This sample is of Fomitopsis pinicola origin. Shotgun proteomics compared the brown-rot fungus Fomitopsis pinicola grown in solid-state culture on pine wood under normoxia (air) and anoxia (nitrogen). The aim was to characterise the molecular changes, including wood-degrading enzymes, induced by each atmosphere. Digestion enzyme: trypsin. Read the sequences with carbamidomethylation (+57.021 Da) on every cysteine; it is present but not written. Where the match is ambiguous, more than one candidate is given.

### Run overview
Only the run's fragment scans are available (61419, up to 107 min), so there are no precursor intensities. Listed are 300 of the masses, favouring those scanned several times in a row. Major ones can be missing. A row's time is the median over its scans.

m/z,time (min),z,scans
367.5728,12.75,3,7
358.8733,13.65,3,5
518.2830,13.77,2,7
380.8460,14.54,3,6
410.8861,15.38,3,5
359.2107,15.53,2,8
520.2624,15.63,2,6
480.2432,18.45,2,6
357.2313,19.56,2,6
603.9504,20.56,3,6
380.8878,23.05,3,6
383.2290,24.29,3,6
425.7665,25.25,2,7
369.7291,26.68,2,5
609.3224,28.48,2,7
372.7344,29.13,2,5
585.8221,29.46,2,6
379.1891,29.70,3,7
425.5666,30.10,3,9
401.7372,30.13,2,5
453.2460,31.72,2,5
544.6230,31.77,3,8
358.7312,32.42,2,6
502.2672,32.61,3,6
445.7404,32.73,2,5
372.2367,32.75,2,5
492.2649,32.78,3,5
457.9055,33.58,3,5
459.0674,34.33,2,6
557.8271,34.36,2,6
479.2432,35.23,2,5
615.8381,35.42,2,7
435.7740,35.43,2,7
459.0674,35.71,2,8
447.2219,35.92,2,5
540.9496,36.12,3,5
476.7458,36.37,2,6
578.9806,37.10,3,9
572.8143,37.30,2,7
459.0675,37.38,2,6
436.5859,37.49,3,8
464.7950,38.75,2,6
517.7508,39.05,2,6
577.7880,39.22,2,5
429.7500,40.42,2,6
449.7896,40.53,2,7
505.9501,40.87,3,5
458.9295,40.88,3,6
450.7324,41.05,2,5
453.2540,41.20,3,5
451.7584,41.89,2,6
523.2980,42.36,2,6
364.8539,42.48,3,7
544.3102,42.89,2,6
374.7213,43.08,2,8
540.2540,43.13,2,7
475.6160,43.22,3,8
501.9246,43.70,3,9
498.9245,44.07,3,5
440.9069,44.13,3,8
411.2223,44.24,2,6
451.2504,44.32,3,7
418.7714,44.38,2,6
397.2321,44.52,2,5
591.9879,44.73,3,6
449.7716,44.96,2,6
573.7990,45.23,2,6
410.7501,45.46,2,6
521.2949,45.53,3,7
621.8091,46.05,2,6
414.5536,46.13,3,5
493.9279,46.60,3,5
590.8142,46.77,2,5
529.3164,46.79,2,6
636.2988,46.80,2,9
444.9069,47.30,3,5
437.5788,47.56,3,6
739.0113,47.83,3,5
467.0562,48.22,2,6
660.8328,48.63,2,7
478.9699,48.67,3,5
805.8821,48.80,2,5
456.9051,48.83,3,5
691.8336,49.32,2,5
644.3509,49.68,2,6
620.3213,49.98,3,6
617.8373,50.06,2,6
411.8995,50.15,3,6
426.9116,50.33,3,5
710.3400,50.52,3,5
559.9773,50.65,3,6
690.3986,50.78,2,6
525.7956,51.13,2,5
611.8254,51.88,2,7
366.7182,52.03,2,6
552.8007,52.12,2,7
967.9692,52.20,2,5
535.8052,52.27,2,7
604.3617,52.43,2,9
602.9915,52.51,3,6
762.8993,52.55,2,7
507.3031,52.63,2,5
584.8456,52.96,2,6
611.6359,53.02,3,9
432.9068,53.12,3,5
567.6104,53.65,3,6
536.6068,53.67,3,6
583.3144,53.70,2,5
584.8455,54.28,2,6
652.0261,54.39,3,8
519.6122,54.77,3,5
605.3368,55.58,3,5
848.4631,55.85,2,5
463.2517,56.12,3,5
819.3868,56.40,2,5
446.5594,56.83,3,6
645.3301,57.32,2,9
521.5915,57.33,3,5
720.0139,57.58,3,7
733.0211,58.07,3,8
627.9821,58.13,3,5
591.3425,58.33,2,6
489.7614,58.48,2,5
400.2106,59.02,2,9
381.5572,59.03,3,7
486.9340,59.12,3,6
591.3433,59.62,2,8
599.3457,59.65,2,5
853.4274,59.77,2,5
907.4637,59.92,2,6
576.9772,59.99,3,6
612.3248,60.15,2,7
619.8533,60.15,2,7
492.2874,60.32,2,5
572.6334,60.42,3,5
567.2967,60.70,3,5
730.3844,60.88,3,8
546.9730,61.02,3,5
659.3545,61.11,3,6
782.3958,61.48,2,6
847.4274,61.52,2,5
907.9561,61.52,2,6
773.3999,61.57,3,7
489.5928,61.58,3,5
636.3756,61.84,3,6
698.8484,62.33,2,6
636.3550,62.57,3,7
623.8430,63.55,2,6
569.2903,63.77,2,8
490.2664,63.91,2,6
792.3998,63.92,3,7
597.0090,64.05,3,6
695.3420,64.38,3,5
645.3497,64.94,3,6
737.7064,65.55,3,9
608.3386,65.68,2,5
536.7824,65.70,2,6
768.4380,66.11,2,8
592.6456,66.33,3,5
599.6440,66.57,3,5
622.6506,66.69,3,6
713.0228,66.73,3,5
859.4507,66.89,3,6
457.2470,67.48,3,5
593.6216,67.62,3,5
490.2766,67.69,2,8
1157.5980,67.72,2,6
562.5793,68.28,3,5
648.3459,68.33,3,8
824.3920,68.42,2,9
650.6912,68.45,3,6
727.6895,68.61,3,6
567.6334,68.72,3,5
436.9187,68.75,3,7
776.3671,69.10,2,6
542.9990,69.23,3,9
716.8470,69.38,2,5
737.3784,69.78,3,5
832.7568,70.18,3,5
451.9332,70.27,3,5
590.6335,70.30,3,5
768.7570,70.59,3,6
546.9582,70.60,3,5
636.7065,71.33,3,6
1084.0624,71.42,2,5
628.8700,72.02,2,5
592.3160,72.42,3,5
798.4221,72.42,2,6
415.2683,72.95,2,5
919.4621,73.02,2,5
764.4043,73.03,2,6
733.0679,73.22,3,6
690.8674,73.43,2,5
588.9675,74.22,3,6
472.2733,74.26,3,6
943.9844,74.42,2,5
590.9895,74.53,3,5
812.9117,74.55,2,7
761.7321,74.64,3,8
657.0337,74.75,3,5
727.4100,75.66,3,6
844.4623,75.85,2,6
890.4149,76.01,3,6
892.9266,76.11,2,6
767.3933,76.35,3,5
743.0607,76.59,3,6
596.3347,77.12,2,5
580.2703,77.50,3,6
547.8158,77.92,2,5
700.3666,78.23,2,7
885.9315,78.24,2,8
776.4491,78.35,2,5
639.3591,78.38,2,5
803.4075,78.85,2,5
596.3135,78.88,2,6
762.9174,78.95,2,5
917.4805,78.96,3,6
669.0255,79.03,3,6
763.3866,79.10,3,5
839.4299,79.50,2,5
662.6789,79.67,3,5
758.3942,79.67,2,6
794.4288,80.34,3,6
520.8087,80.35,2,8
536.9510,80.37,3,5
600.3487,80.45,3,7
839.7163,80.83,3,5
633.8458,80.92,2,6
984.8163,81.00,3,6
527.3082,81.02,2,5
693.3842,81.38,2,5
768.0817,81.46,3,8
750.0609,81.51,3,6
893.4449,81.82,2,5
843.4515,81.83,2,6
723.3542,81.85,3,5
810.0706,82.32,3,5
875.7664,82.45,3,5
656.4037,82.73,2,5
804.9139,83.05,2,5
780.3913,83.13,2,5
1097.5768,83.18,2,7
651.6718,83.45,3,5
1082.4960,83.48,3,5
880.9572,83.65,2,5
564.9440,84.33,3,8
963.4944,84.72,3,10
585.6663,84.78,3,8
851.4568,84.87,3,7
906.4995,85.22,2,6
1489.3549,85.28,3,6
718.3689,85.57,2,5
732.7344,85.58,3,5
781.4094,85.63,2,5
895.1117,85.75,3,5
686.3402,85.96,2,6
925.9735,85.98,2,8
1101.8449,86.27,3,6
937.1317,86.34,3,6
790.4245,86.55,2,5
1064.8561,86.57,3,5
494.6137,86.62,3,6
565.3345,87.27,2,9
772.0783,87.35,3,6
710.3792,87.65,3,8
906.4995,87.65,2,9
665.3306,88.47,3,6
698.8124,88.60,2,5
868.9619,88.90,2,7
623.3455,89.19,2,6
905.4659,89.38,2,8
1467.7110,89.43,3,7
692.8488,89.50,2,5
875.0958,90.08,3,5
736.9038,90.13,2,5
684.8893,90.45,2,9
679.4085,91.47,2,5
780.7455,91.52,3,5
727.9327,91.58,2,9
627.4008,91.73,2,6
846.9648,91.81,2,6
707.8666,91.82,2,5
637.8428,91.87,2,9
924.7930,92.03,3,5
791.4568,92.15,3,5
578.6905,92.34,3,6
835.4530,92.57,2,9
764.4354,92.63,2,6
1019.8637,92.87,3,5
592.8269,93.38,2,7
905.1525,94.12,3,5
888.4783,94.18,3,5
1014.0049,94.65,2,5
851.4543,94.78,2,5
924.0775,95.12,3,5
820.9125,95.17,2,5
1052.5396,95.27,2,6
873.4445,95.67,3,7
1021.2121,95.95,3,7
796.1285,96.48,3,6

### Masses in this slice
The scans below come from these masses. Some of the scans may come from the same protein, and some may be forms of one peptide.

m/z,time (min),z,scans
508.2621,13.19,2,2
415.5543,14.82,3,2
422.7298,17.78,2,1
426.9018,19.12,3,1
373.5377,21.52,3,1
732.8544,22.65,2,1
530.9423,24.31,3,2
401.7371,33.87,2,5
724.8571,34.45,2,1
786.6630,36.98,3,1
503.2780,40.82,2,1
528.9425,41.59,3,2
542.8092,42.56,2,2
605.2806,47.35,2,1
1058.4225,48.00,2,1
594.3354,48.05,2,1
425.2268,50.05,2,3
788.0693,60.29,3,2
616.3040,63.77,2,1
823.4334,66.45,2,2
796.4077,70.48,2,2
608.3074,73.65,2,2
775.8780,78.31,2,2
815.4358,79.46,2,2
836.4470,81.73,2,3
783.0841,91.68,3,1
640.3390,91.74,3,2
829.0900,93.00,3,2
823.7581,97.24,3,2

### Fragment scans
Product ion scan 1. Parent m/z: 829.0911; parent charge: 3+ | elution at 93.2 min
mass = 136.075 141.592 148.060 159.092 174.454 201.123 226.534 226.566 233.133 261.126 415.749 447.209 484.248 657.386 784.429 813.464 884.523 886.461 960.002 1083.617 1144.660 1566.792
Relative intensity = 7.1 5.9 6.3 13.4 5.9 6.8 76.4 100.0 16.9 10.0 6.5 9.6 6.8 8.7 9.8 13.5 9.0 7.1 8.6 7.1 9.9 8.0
Assignments: 657.39 = y5+, 813.46 = y7+, 884.52 = y8+, 1083.62 = y10+, 261.13 = b2+, 447.21 = b3+, 233.13 = a2+, 159.09 = Imm-W
Match: M(ox)IWTEELPASLDQAAGVVVFHR
Chance of being right: 90%
Not ruled out: none
Source protein: Eukaryotic translation initiation factor 3 subunit C (NIP1, S8FND6, Fomitopsis schrenkii)

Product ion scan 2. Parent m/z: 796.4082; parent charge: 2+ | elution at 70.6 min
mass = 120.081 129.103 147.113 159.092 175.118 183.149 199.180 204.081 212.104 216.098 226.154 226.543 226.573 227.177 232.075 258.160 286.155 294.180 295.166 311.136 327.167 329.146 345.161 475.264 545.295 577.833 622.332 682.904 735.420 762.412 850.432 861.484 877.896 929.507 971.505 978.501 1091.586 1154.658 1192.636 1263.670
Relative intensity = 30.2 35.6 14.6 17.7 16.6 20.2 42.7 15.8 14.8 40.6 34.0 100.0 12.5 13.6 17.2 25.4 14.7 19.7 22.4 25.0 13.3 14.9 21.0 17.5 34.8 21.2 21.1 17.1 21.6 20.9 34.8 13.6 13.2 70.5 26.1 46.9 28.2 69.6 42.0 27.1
Assignments: 175.12 = y1+, 475.26 = y4+, 622.33 = y5+, 735.42 = y6+, 978.50 = y8+, 1091.59 = y9+, 1192.64 = y10+, 1263.67 = y11+, 329.15 = b3+, 286.16 = y2-NH3+, 311.14 = b3-H2O+, 120.08 = Imm-F
Match: EAQATLQDIFATQR
Chance of being right: 99%
Not ruled out: none
Source protein: Eukaryotic translation initiation factor 3 subunit C (NIP1, S8FND6, Fomitopsis schrenkii)

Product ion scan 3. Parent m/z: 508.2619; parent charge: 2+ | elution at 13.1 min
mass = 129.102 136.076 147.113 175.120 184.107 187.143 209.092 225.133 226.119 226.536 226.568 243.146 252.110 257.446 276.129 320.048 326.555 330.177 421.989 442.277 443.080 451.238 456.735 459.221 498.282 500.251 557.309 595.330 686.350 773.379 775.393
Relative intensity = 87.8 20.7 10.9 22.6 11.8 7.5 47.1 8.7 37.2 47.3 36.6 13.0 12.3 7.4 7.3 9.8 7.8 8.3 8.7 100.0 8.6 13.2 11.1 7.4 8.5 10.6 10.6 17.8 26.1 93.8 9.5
Assignments: 175.12 = y1+, 442.28 = y4+, 557.31 = y5+, 686.35 = y6+, 773.38 = y7+, 451.24 = y8++, 243.15 = b2+, 330.18 = b3+, 459.22 = b4+, 225.13 = b2-H2O+, 226.12 = b2-NH3+
Match: NKSEDPLGR
Chance of being right: 99%
Not ruled out: none
Source protein: Eukaryotic translation initiation factor 3 subunit C (NIP1, S8FND6, Fomitopsis schrenkii)

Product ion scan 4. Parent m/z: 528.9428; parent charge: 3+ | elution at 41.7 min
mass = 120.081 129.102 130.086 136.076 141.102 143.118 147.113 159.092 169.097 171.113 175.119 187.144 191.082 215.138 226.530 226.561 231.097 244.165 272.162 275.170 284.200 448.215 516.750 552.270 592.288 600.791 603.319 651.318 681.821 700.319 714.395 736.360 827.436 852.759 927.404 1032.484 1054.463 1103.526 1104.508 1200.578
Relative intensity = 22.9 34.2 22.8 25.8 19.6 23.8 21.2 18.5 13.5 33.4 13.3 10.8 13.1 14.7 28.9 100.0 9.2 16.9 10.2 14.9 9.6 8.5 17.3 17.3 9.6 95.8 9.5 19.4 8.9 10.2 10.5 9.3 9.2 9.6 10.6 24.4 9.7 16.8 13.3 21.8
Assignments: 147.11 = y1+, 275.17 = y3+, 603.32 = y6+, 1032.48 = y9+, 516.75 = y9++, 1103.53 = y10+, 552.27 = y10++, 1200.58 = y11+, 600.79 = y11++, 651.32 = y12++, 736.36 = y14++, 171.11 = b2+, 284.20 = b3+, 129.10 = y1-H2O+, 130.09 = y1-NH3+, 592.29 = y11-NH3++, 143.12 = a2+, 141.10 = internal PA-CO, 169.10 = internal PA, 187.14 = internal LT-CO, 215.14 = internal LT, 272.16 = internal GLT, 159.09 = Imm-W
Match: LGLTPAWNERGDGAK
Chance of being right: 99%
Not ruled out: none
Source protein: Eukaryotic translation initiation factor 3 subunit C (NIP1, S8FND6, Fomitopsis schrenkii)

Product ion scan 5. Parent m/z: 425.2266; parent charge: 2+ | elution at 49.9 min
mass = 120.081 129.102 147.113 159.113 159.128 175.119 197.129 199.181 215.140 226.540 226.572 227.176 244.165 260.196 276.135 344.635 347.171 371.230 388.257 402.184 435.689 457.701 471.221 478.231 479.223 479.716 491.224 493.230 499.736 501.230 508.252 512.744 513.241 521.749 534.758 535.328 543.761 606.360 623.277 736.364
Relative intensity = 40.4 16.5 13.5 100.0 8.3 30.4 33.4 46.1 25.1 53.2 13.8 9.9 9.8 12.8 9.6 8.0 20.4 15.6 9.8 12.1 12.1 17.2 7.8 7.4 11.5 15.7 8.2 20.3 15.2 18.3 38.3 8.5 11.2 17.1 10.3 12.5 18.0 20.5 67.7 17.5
Assignments: 175.12 = y1+, 508.25 = y4+, 623.28 = y5+, 736.36 = y6+, 227.18 = b2+, 491.22 = y4-NH3+, 199.18 = a2+, 120.08 = Imm-F
Match: LLDFADR
Chance of being right: 95%
Not ruled out: none
Source protein: Eukaryotic translation initiation factor 3 subunit C (NIP1, S8FND6, Fomitopsis schrenkii)

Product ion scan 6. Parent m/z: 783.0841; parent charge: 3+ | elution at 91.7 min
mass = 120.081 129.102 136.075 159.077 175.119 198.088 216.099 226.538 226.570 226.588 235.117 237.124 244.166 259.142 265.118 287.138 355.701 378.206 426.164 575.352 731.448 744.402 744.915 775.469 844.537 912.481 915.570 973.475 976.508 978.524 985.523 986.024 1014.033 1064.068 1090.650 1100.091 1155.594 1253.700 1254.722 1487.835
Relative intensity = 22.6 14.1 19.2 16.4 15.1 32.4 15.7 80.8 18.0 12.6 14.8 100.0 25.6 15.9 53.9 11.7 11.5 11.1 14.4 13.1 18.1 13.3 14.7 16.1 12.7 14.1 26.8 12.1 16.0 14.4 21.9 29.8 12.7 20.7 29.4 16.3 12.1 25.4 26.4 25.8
Assignments: 175.12 = y1+, 575.35 = y5+, 775.47 = y7+, 1090.65 = y10+, 1253.70 = y11+, 1487.84 = y13+, 985.52 = y17++, 265.12 = b2+, 378.21 = b3+, 976.51 = y17-H2O++, 237.12 = a2+, 235.12 = internal PH, 120.08 = Imm-F, 136.08 = Imm-Y, 986.02 = y17++ isotope
Match: TYLFTYAPHYTTLSLSLLSR
Chance of being right: 90%
Not ruled out: none
Source protein: Eukaryotic translation initiation factor 3 subunit C (NIP1, S8FND6, Fomitopsis schrenkii)

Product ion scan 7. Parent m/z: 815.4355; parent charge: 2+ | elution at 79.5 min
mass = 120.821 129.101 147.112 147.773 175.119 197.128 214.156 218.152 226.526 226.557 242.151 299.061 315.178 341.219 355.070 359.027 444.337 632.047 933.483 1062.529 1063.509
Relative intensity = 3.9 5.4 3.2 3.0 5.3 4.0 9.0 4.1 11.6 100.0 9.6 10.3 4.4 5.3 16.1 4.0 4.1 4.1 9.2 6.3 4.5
Assignments: 147.11 = y1+, 218.15 = y2+, 933.48 = y9+, 1062.53 = y10+, 242.15 = b2+, 341.22 = b3+, 129.10 = y1-H2O+, 214.16 = a2+
Match: QLVNLETALNNAMAK
Chance of being right: 90%
Not ruled out: none
Source protein: Eukaryotic translation initiation factor 3 subunit C (NIP1, S8FND6, Fomitopsis schrenkii)

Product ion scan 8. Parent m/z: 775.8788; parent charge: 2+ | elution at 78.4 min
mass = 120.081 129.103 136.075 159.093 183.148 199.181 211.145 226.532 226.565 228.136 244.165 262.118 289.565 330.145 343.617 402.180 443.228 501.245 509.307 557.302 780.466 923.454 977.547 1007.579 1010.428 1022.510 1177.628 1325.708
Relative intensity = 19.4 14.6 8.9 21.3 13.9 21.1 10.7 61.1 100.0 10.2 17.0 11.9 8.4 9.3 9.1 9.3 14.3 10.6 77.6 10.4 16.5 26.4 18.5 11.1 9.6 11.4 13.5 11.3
Assignments: 923.45 = y8+, 1022.51 = y9+, 228.14 = b2+, 129.10 = y1-H2O+, 120.08 = Imm-F, 159.09 = Imm-W
Match: INDWVAISNEFDK
Chance of being right: 90%
Not ruled out: none
Source protein: Eukaryotic translation initiation factor 3 subunit C (NIP1, S8FND6, Fomitopsis schrenkii)

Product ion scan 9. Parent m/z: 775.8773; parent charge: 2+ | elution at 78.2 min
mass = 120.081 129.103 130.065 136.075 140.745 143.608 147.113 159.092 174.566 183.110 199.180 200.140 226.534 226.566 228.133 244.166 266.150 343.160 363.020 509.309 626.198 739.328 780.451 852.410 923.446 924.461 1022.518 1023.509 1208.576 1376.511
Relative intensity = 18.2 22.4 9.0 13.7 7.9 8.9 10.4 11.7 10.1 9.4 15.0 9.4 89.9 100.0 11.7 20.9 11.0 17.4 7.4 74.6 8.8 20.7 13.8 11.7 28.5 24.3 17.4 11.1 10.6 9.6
The same precursor as scan 8 and at about the same time. Recurring here: that scan's b2+, y8+ and y9+.
Assignments: 147.11 = y1+, 739.33 = y6+, 852.41 = y7+, 923.45 = y8+, 1022.52 = y9+, 1208.58 = y10+, 228.13 = b2+, 343.16 = b3+, 129.10 = y1-H2O+, 200.14 = a2+, 120.08 = Imm-F, 159.09 = Imm-W
Match: INDWVAISNEFDK
Chance of being right: 99%
Not ruled out: none
Source protein: Eukaryotic translation initiation factor 3 subunit C (NIP1, S8FND6, Fomitopsis schrenkii)

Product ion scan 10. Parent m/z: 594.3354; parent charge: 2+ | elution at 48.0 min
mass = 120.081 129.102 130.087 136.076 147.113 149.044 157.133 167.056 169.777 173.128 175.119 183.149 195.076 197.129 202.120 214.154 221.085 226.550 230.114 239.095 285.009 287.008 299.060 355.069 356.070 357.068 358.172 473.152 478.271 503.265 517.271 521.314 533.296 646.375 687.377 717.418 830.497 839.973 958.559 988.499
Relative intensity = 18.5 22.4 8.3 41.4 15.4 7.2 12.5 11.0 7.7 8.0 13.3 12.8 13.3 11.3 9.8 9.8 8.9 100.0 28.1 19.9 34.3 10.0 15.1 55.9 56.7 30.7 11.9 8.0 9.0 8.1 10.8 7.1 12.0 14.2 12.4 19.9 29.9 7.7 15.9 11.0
Assignments: 147.11 = y1+, 533.30 = y5+, 646.38 = y6+, 717.42 = y7+, 830.50 = y8+, 958.56 = y9+, 230.11 = b2+, 358.17 = b3+, 129.10 = y1-H2O+, 130.09 = y1-NH3+, 202.12 = a2+
Match: TQQLALSLADK
Chance of being right: 99%
Not ruled out: none
Source protein: Eukaryotic translation initiation factor 3 subunit C (NIP1, S8FND6, Fomitopsis schrenkii)

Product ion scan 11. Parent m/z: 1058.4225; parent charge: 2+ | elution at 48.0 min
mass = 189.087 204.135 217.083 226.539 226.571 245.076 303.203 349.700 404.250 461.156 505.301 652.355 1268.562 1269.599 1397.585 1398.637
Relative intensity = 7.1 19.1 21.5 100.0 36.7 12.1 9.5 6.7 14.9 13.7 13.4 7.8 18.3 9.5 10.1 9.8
Assignments: 204.14 = y2+, 303.20 = y3+, 404.25 = y4+, 505.30 = y5+, 652.36 = y6+, 1268.56 = y12+, 1397.59 = y13+, 217.08 = b2+, 461.16 = b4+, 189.09 = a2+, 245.08 = internal DE
Match: TDEDEEEGEEDDAFTTVGK
Chance of being right: 99%
Not ruled out: none
Source protein: Eukaryotic translation initiation factor 3 subunit C (NIP1, S8FND6, Fomitopsis schrenkii)

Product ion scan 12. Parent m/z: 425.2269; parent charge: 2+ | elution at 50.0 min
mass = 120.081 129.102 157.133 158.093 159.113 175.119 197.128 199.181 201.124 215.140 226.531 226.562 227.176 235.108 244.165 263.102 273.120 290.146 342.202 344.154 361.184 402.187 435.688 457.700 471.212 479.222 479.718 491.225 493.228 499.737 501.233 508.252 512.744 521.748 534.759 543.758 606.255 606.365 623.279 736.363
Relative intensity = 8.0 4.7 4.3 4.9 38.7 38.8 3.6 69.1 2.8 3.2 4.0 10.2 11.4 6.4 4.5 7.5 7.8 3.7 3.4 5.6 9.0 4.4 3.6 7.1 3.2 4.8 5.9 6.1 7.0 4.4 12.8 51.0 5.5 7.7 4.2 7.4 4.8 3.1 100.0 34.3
Same precursor as scan 5 and at about the same time. Shared peaks include scan 5's b2+, y1+, y4+, y5+ and y6+.
Assignments: 175.12 = y1+, 290.15 = y2+, 361.18 = y3+, 508.25 = y4+, 623.28 = y5+, 736.36 = y6+, 227.18 = b2+, 342.20 = b3+, 158.09 = y1-NH3+, 273.12 = y2-NH3+, 344.15 = y3-NH3+, 491.23 = y4-NH3+, 606.26 = y5-NH3+, 199.18 = a2+, 235.11 = internal DF-CO, 263.10 = internal DF, 120.08 = Imm-F
Match: LLDFADR
Chance of being right: 99%
Not ruled out: none
Source protein: Eukaryotic translation initiation factor 3 subunit C (NIP1, S8FND6, Fomitopsis schrenkii)

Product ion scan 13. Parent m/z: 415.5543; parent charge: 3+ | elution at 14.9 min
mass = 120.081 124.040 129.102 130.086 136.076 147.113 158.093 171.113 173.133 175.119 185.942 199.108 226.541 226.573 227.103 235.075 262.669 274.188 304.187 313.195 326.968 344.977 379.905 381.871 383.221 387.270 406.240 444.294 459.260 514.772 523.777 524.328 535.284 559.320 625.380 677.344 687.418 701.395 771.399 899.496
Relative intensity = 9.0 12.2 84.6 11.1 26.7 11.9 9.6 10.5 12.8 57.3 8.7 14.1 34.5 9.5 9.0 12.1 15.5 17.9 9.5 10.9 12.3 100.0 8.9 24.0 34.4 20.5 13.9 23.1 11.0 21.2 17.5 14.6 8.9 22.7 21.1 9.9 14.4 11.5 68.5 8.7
Assignments: 175.12 = y1+, 274.19 = y2+, 387.27 = y3+, 444.29 = y4+, 559.32 = y5+, 687.42 = y6+, 459.26 = y8++, 523.78 = y9++, 381.87 = y10+++, 199.11 = b2+, 158.09 = y1-NH3+, 899.50 = y8-H2O+, 514.77 = y9-H2O++, 171.11 = a2+
Match: TPETEKDGIVR
Chance of being right: 99%
Not ruled out: none
Source protein: Eukaryotic translation initiation factor 3 subunit C (NIP1, S8FND6, Fomitopsis schrenkii)

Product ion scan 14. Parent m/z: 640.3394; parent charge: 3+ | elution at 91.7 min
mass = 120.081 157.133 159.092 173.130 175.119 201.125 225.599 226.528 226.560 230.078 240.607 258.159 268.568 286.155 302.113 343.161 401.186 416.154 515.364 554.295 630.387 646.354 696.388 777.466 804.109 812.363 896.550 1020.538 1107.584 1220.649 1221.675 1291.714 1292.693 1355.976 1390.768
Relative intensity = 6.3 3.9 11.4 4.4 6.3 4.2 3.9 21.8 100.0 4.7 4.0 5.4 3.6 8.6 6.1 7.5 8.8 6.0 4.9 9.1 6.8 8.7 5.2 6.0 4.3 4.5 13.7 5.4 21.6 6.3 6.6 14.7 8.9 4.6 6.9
Relative to scan 9, the neutral mass is about 368.26 Da heavier. Recurring here: that scan's b3+. Shifted by that mass: scan 9's y1+ to 515.36 (y4+ here), y6+ to 1107.58 (y9+ here), y7+ to 1220.65 (y10+ here), y8+ to 1291.71 (y11+ here), y9+ to 1390.77 (y12+ here).
Assignments: 175.12 = y1+, 515.36 = y4+, 630.39 = y5+, 777.47 = y6+, 1020.54 = y8+, 1107.58 = y9+, 554.30 = y9++, 1220.65 = y10+, 1291.71 = y11+, 646.35 = y11++, 1390.77 = y12+, 343.16 = b3+, 416.15 = internal NDW, 120.08 = Imm-F, 159.09 = Imm-W
Match: INDWVAISNEFDKLVR
Chance of being right: 99%
Not ruled out: none
Source protein: Eukaryotic translation initiation factor 3 subunit C (NIP1, S8FND6, Fomitopsis schrenkii)

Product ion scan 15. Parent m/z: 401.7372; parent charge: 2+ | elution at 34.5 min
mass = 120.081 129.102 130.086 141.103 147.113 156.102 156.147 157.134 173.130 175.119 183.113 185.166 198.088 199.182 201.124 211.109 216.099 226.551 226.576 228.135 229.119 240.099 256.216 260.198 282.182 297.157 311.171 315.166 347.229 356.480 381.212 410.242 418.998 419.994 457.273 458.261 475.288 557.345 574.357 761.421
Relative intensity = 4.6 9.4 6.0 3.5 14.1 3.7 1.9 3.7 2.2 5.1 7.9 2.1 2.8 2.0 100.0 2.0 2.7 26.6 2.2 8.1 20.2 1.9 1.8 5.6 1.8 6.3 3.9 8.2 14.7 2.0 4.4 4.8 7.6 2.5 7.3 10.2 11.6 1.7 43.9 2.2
Assignments: 147.11 = y1+, 260.20 = y2+, 347.23 = y3+, 475.29 = y4+, 574.36 = y5+, 229.12 = b2+, 129.10 = y1-H2O+, 130.09 = y1-NH3+, 457.27 = y4-H2O+, 458.26 = y4-NH3+, 211.11 = b2-H2O+, 201.12 = a2+, 198.09 = internal QS-H2O, 216.10 = internal QS, 228.14 = internal VQ, 297.16 = internal VQS-H2O, 315.17 = internal VQS
Match: DLVQSIK
Chance of being right: 98%
Not ruled out: none
Source protein: Eukaryotic translation initiation factor 3 subunit C (NIP1, S8FND6, Fomitopsis schrenkii)

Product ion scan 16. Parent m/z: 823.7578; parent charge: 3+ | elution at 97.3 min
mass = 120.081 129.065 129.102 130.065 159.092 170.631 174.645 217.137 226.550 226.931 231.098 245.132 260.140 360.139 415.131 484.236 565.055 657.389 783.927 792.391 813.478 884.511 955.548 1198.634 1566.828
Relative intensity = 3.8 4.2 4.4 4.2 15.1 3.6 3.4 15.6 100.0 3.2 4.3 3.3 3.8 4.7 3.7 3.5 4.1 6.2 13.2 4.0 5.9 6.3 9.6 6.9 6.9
Against scan 1, the neutral mass is about 16.00 Da lighter. The peaks in common include that scan's y5+, y7+ and y8+. Shifted by that mass: scan 1's b2+ to 245.13.
Assignments: 657.39 = y5+, 813.48 = y7+, 884.51 = y8+, 955.55 = y9+, 1198.63 = y11+, 1566.83 = y15+, 783.93 = y15++, 245.13 = b2+, 217.14 = a2+, 360.14 = internal TEE, 120.08 = Imm-F, 159.09 = Imm-W
Match: MIWTEELPASLDQAAGVVVFHR
Chance of being right: 90%
Not ruled out: none
Source protein: Eukaryotic translation initiation factor 3 subunit C (NIP1, S8FND6, Fomitopsis schrenkii)

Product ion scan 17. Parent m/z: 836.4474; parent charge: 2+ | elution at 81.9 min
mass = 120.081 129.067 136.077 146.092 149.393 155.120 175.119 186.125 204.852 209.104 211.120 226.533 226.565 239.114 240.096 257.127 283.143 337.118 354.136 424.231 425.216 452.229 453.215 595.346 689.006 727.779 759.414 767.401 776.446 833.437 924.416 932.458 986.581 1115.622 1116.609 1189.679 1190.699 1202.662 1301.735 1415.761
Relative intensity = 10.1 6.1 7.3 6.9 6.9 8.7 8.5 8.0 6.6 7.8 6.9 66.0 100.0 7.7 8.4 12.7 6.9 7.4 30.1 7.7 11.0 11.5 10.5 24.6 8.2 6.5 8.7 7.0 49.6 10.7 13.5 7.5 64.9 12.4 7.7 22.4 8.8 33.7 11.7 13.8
Assignments: 175.12 = y1+, 776.45 = y6+, 986.58 = y8+, 1115.62 = y9+, 1202.66 = y10+, 1301.74 = y11+, 1415.76 = y12+, 257.13 = b2+, 759.41 = y6-NH3+, 239.11 = b2-H2O+, 240.10 = b2-NH3+, 354.14 = b3-NH3+, 452.23 = b4-H2O+, 453.22 = b4-NH3+, 120.08 = Imm-F
Match: QQNVSEPIPPFFIR
Chance of being right: 99%
Not ruled out: none
Source protein: Eukaryotic translation initiation factor 3 subunit C (NIP1, S8FND6, Fomitopsis schrenkii)

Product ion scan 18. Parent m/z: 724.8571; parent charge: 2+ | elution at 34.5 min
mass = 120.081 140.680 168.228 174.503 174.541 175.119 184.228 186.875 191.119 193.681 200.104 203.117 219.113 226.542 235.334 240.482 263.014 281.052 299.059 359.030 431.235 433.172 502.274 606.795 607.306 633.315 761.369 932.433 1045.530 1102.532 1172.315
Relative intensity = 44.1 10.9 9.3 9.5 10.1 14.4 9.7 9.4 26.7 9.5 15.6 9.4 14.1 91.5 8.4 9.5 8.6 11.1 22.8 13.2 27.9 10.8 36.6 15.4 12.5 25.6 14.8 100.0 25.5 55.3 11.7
Assignments: 175.12 = y1+, 431.24 = y4+, 502.27 = y5+, 633.32 = y6+, 761.37 = y7+, 932.43 = y9+, 1045.53 = y10+, 1102.53 = y11+, 219.11 = b2+, 191.12 = a2+, 200.10 = internal AQ, 120.08 = Imm-F
Match: FAQGLGNQMAGAQR
Chance of being right: 99%
Not ruled out: none
Source protein: Eukaryotic translation initiation factor 3 subunit C (NIP1, S8FND6, Fomitopsis schrenkii)

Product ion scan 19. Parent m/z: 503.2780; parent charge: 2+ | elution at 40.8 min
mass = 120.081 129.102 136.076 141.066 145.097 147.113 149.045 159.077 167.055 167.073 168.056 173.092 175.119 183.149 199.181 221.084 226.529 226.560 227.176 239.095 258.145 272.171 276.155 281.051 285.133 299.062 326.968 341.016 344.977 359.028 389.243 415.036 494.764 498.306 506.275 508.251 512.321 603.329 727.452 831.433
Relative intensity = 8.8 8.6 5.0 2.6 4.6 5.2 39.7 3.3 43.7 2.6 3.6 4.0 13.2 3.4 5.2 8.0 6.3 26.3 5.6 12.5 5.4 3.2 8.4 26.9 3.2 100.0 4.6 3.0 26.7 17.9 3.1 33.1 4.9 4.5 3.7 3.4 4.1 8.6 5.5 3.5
Assignments: no assignments
Match: no peptide assigned

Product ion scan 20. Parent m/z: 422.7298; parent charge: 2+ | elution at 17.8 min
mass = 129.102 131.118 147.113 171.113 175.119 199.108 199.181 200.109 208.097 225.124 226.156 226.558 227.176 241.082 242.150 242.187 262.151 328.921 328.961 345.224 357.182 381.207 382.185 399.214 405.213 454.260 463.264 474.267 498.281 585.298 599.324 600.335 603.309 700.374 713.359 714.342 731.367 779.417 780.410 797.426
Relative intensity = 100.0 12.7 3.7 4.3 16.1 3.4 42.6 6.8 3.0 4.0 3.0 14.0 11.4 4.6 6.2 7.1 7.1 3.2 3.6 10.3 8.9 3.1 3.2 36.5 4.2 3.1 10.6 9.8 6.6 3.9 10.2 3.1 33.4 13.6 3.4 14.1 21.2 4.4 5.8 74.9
Assignments: 175.12 = y1+, 345.22 = y3+, 474.27 = y4+, 603.31 = y5+, 731.37 = y6+, 242.15 = b2+, 585.30 = y5-H2O+, 713.36 = y6-H2O+, 714.34 = y6-NH3+, 357.18 = y6-H2O++, 225.12 = b2-NH3+
Match: IQEEGLR
Chance of being right: 90%
Not ruled out: none
Source protein: Eukaryotic translation initiation factor 3 subunit C (NIP1, S8FND6, Fomitopsis schrenkii)
Looks chimeric with: IIIKPTTVHSR (3+, m/z 422.26): 227.18 = b2+, 262.15 = y2+, 498.28 = y4+, 599.32 = y5+, 700.37 = y6+, 797.43 = y7+

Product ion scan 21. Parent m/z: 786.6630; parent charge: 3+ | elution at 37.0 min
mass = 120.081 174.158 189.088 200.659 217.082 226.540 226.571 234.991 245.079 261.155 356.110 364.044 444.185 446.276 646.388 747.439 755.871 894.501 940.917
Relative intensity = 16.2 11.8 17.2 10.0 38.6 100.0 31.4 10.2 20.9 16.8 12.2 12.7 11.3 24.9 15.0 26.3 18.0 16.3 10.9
Compared with scan 11, the neutral mass is about 242.14 Da heavier. Recurring here: scan 11's b2+. Moved by the same mass: scan 11's y2+ to 446.28 (y5+ here), y4+ to 646.39 (y7+ here), y5+ to 747.44 (y8+ here), y6+ to 894.50 (y9+ here).
Assignments: 261.16 = y3+, 446.28 = y5+, 646.39 = y7+, 747.44 = y8+, 894.50 = y9+, 217.08 = b2+, 940.92 = y18-NH3++, 189.09 = a2+, 245.08 = internal DE, 120.08 = Imm-F
Match: TDEDEEEGEEDDAFTTVGKGGK
Chance of being right: 90%
Not ruled out: none
Source protein: Eukaryotic translation initiation factor 3 subunit C (NIP1, S8FND6, Fomitopsis schrenkii)

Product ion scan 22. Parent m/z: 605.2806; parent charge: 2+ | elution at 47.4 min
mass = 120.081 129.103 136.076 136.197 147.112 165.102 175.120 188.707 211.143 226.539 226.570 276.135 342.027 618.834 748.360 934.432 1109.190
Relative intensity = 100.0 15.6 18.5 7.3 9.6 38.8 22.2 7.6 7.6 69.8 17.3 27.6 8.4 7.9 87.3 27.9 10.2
Assignments: 175.12 = y1+, 748.36 = y6+, 934.43 = y8+, 276.14 = b2+, 120.08 = Imm-F
Match: FQADPEAFER
Chance of being right: 90%
Not ruled out: none
Source protein: Eukaryotic translation initiation factor 3 subunit C (NIP1, S8FND6, Fomitopsis schrenkii)

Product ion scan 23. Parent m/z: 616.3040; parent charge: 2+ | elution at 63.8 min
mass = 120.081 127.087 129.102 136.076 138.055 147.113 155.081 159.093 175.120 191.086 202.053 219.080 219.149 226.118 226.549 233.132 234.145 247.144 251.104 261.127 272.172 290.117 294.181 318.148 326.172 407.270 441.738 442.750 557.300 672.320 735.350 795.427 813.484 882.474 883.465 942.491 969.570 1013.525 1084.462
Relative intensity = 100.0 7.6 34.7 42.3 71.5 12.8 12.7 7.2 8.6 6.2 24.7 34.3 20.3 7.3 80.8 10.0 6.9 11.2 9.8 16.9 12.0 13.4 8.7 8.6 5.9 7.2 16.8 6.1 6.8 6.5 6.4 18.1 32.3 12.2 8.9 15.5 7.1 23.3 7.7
Assignments: 147.11 = y1+, 294.18 = y2+, 407.27 = y3+, 795.43 = y7+, 942.49 = y8+, 1013.53 = y9+, 219.08 = b2+, 290.12 = b3+, 129.10 = y1-H2O+, 155.08 = b2-CH4SO+, 226.12 = b3-CH4SO+, 191.09 = a2+, 120.08 = Imm-F
Match: AM(ox)AFTAESIFK
Chance of being right: 99%
Not ruled out: none
Source protein: Eukaryotic translation initiation factor 3 subunit C (NIP1, S8FND6, Fomitopsis schrenkii)

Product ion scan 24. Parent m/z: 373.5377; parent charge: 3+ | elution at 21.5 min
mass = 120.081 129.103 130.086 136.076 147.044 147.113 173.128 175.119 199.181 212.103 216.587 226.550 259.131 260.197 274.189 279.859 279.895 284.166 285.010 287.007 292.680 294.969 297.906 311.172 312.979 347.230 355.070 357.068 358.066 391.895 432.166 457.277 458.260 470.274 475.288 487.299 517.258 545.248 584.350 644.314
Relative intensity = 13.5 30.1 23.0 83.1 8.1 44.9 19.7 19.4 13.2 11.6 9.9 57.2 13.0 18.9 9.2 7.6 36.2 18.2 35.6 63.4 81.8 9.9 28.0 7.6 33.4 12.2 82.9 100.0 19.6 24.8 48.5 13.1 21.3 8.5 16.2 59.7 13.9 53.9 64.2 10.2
Against scan 15, the neutral mass is about 316.13 Da heavier. Shared peaks include scan 15's y1+, y2+, y3+ and y4+. Moved by the same mass: that scan's b2+ to 545.25 (b4+ here).
Assignments: 147.11 = y1+, 260.20 = y2+, 347.23 = y3+, 475.29 = y4+, 432.17 = b3+, 216.59 = b3++, 545.25 = b4+, 644.31 = b5+, 129.10 = y1-H2O+, 130.09 = y1-NH3+, 457.28 = y4-H2O+, 458.26 = y4-NH3+, 517.26 = a4+
Match: CRDLVQSIK
Chance of being right: 99%
Not ruled out: none
Source protein: Eukaryotic translation initiation factor 3 subunit C (NIP1, S8FND6, Fomitopsis schrenkii)

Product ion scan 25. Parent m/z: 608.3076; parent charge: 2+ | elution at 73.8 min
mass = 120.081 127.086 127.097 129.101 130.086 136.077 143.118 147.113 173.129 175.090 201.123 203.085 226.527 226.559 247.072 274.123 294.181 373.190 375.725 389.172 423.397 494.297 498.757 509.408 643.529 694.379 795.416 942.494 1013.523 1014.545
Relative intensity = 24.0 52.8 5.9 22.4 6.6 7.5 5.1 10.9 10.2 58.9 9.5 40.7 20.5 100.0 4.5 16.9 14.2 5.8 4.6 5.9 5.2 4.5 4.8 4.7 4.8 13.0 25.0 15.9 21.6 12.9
Against scan 23, the neutral mass is about 15.99 Da lighter. Recurring here: scan 23's y1+, y2+, y8+ and y9+. Moved by the same mass: that scan's b2+ to 203.09, b3+ to 274.12.
Assignments: 147.11 = y1+, 294.18 = y2+, 494.30 = y4+, 694.38 = y6+, 942.49 = y8+, 1013.52 = y9+, 203.09 = b2+, 274.12 = b3+, 129.10 = y1-H2O+, 130.09 = y1-NH3+, 498.76 = y9-NH3++, 175.09 = a2+, 173.13 = internal SI-CO, 201.12 = internal SI, 120.08 = Imm-F
Match: AMAFTAESIFK
Chance of being right: 99%
Not ruled out: none
Source protein: Eukaryotic translation initiation factor 3 subunit C (NIP1, S8FND6, Fomitopsis schrenkii)

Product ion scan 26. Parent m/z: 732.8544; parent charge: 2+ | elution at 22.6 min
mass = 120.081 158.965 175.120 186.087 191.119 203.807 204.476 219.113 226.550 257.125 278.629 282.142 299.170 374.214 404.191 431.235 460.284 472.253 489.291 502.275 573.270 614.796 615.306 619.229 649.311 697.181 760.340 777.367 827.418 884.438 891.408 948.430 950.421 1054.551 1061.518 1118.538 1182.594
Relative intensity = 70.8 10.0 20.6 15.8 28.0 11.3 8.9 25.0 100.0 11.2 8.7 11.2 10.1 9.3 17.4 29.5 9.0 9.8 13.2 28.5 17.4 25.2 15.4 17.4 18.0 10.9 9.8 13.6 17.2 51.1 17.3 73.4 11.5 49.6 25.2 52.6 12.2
Relative to scan 18, the neutral mass is about 15.99 Da heavier. The peaks in common include that scan's b2+, y1+, y4+ and y5+. Moved by the same mass: that scan's y6+ to 649.31, y7+ to 777.37, y9+ to 948.43, y10+ to 1061.52, y11+ to 1118.54.
Assignments: 175.12 = y1+, 374.21 = y3+, 431.24 = y4+, 502.28 = y5+, 649.31 = y6+, 777.37 = y7+, 891.41 = y8+, 948.43 = y9+, 1061.52 = y10+, 1118.54 = y11+, 219.11 = b2+, 404.19 = b4+, 760.34 = y7-NH3+, 827.42 = y8-CH4SO+, 884.44 = y9-CH4SO+, 1182.59 = y12-CH4SO+, 191.12 = a2+, 186.09 = internal QG, 257.13 = internal AQG, 299.17 = internal QGL, 120.08 = Imm-F
Match: FAQGLGNQM(ox)AGAQR
Chance of being right: 99%
Not ruled out: none
Source protein: Eukaryotic translation initiation factor 3 subunit C (NIP1, S8FND6, Fomitopsis schrenkii)

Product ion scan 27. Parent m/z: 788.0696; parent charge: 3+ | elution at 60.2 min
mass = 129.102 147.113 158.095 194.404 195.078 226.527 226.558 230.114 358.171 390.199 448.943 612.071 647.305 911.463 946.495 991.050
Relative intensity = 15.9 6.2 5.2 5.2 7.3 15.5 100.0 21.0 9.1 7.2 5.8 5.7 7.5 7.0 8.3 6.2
Compared with scan 10, the neutral mass is about 1174.53 Da heavier. Recurring here: scan 10's b2+, b3+ and y1+.
Assignments: 147.11 = y1+, 390.20 = y3+, 647.31 = y5+, 230.11 = b2+, 358.17 = b3+, 129.10 = y1-H2O+
Match: TQQLALSLADKVNSM(ox)VEQNEK
Chance of being right: 90%
Not ruled out: none
Source protein: Eukaryotic translation initiation factor 3 subunit C (NIP1, S8FND6, Fomitopsis schrenkii)

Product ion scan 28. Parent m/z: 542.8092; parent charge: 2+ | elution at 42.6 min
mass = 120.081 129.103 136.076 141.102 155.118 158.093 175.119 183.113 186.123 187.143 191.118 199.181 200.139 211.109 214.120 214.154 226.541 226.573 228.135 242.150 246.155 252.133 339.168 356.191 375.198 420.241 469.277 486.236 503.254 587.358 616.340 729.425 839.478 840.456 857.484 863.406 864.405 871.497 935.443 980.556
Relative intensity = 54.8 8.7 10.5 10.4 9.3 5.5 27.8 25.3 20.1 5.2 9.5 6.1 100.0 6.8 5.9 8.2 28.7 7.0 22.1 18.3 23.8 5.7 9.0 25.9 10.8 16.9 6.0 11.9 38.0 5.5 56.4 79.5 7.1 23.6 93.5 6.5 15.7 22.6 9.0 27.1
Assignments: 175.12 = y1+, 246.16 = y2+, 375.20 = y3+, 503.25 = y4+, 252.13 = y4++, 616.34 = y5+, 729.43 = y6+, 857.48 = y7+, 228.14 = b2+, 356.19 = b3+, 469.28 = b4+, 158.09 = y1-NH3+, 840.46 = y7-NH3+, 420.24 = y7-H2O++, 211.11 = b2-NH3+, 339.17 = b3-NH3+, 200.14 = a2+, 214.15 = internal LQ-CO, 242.15 = internal LQ
Match: NLQLIQEAR
Chance of being right: 99%
Not ruled out: none
Source protein: Eukaryotic translation initiation factor 3 subunit C (NIP1, S8FND6, Fomitopsis schrenkii)

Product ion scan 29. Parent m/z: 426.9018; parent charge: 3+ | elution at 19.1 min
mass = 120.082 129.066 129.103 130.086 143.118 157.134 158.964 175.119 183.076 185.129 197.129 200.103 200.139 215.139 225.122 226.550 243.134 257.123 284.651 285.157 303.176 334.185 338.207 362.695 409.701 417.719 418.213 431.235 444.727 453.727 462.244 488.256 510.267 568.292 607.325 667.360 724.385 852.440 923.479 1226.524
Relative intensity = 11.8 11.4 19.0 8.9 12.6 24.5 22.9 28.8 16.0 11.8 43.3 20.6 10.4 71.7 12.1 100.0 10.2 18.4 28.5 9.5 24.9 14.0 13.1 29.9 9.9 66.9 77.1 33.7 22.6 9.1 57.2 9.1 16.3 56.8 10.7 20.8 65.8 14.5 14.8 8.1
Assignments: 175.12 = y1+, 303.18 = y2+, 431.24 = y3+, 568.29 = y4+, 284.65 = y4++, 667.36 = y5+, 334.19 = y5++, 724.39 = y6+, 362.70 = y6++, 852.44 = y7+, 923.48 = y8+, 462.24 = y8++, 243.13 = b2+, 418.21 = y7-NH3++, 453.73 = y8-NH3++, 510.27 = y9-NH3++, 225.12 = b2-H2O+, 338.21 = b3-H2O+, 215.14 = a2+, 157.13 = internal LA-CO, 185.13 = internal LA, 200.10 = internal AQ, 257.12 = internal QQ, 285.16 = internal QGV
Match: ELLAQGVHQQR
Chance of being right: 99%
Not ruled out: none
Source protein: Eukaryotic translation initiation factor 3 subunit C (NIP1, S8FND6, Fomitopsis schrenkii)

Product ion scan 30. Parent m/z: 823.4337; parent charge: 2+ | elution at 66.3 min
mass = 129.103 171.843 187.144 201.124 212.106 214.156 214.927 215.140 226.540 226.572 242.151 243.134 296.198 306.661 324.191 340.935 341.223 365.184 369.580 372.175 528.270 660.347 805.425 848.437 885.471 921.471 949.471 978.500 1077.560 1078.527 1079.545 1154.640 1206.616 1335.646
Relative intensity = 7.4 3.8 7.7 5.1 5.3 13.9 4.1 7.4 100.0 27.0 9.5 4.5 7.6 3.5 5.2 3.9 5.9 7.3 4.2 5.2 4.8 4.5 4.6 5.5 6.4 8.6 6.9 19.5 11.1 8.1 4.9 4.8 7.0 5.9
Compared with scan 7, the neutral mass is about 16.00 Da heavier. Recurring here: that scan's b2+ and b3+. Shifted by that mass: scan 7's y9+ to 949.47, y10+ to 1078.53.
Assignments: 365.18 = y3+, 848.44 = y8+, 949.47 = y9+, 1078.53 = y10+, 242.15 = b2+, 341.22 = b3+, 129.10 = y1-H2O+, 201.12 = y2-NH3+, 324.19 = b3-NH3+, 214.16 = a2+
Match: QLVNLETALNNAM(ox)AK
Chance of being right: 90%
Not ruled out: none
Source protein: Eukaryotic translation initiation factor 3 subunit C (NIP1, S8FND6, Fomitopsis schrenkii)

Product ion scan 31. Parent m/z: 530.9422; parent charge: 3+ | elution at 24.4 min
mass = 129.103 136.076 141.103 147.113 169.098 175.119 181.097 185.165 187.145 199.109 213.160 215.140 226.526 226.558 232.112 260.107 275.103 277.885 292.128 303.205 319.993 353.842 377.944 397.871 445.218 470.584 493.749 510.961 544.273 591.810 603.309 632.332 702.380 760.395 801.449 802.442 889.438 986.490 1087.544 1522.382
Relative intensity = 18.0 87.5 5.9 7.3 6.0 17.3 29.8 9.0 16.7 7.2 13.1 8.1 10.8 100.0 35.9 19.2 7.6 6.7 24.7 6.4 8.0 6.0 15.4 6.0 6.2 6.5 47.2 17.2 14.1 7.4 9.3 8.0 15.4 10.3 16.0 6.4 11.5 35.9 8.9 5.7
Assignments: 175.12 = y1+, 632.33 = y5+, 760.40 = y6+, 889.44 = y7+, 445.22 = y7++, 986.49 = y8+, 493.75 = y8++, 1087.54 = y9+, 544.27 = y9++, 292.13 = b2+, 702.38 = b6+, 591.81 = y10-H2O++, 275.10 = b2-NH3+, 181.10 = internal TP-H2O, 185.17 = internal VL-CO, 187.15 = internal LT-CO, 199.11 = internal TP, 213.16 = internal VL, 215.14 = internal LT, 136.08 = Imm-Y
Match: YQVLTPEQEKAER
Chance of being right: 99%
Not ruled out: none
Source protein: Eukaryotic translation initiation factor 3 subunit C (NIP1, S8FND6, Fomitopsis schrenkii)

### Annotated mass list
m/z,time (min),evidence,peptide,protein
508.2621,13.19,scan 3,NKSEDPLGR,NIP1
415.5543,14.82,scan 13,TPETEKDGIVR,NIP1
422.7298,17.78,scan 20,IQEEGLR,NIP1
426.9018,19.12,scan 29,ELLAQGVHQQR,NIP1
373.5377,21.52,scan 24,CRDLVQSIK,NIP1
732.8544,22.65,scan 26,FAQGLGNQM(ox)AGAQR,NIP1
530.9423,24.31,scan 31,YQVLTPEQEKAER,NIP1
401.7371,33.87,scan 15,DLVQSIK,NIP1
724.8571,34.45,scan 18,FAQGLGNQMAGAQR,NIP1
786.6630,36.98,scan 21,TDEDEEEGEEDDAFTTVGKGGK,NIP1
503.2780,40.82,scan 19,not assigned,-
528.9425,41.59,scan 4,LGLTPAWNERGDGAK,NIP1
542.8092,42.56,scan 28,NLQLIQEAR,NIP1
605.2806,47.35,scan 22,FQADPEAFER,NIP1
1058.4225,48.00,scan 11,TDEDEEEGEEDDAFTTVGK,NIP1
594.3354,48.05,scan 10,TQQLALSLADK,NIP1
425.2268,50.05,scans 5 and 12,LLDFADR,NIP1
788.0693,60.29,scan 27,TQQLALSLADKVNSM(ox)VEQNEK,NIP1
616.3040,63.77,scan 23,AM(ox)AFTAESIFK,NIP1
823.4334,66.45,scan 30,QLVNLETALNNAM(ox)AK,NIP1
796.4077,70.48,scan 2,EAQATLQDIFATQR,NIP1
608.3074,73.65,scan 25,AMAFTAESIFK,NIP1
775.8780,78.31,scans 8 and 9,INDWVAISNEFDK,NIP1
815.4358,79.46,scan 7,QLVNLETALNNAMAK,NIP1
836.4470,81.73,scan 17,QQNVSEPIPPFFIR,NIP1
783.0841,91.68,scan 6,TYLFTYAPHYTTLSLSLLSR,NIP1
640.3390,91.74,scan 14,INDWVAISNEFDKLVR,NIP1
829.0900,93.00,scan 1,M(ox)IWTEELPASLDQAAGVVVFHR,NIP1
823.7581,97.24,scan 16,MIWTEELPASLDQAAGVVVFHR,NIP1

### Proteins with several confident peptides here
- Scans 1, 2, 3, 4, 5, 6, 7, 8, 9, 10, 11, 12, 13, 14, 15, 16, 17, 18, 20, 21, 22, 23, 24, 25, 26, 27, 28, 29, 30 and 31: 24 peptides of Eukaryotic translation initiation factor 3 subunit C (NIP1, S8FND6, Fomitopsis schrenkii). These scans cover residues 99-114, 119-147, 184-193, 214-255, 345-355, 409-417, 541-554, 557-580, 631-637, 666-674, 693-719, 735-756, 762-782, 788-802 and 837-850 of its 852 residues.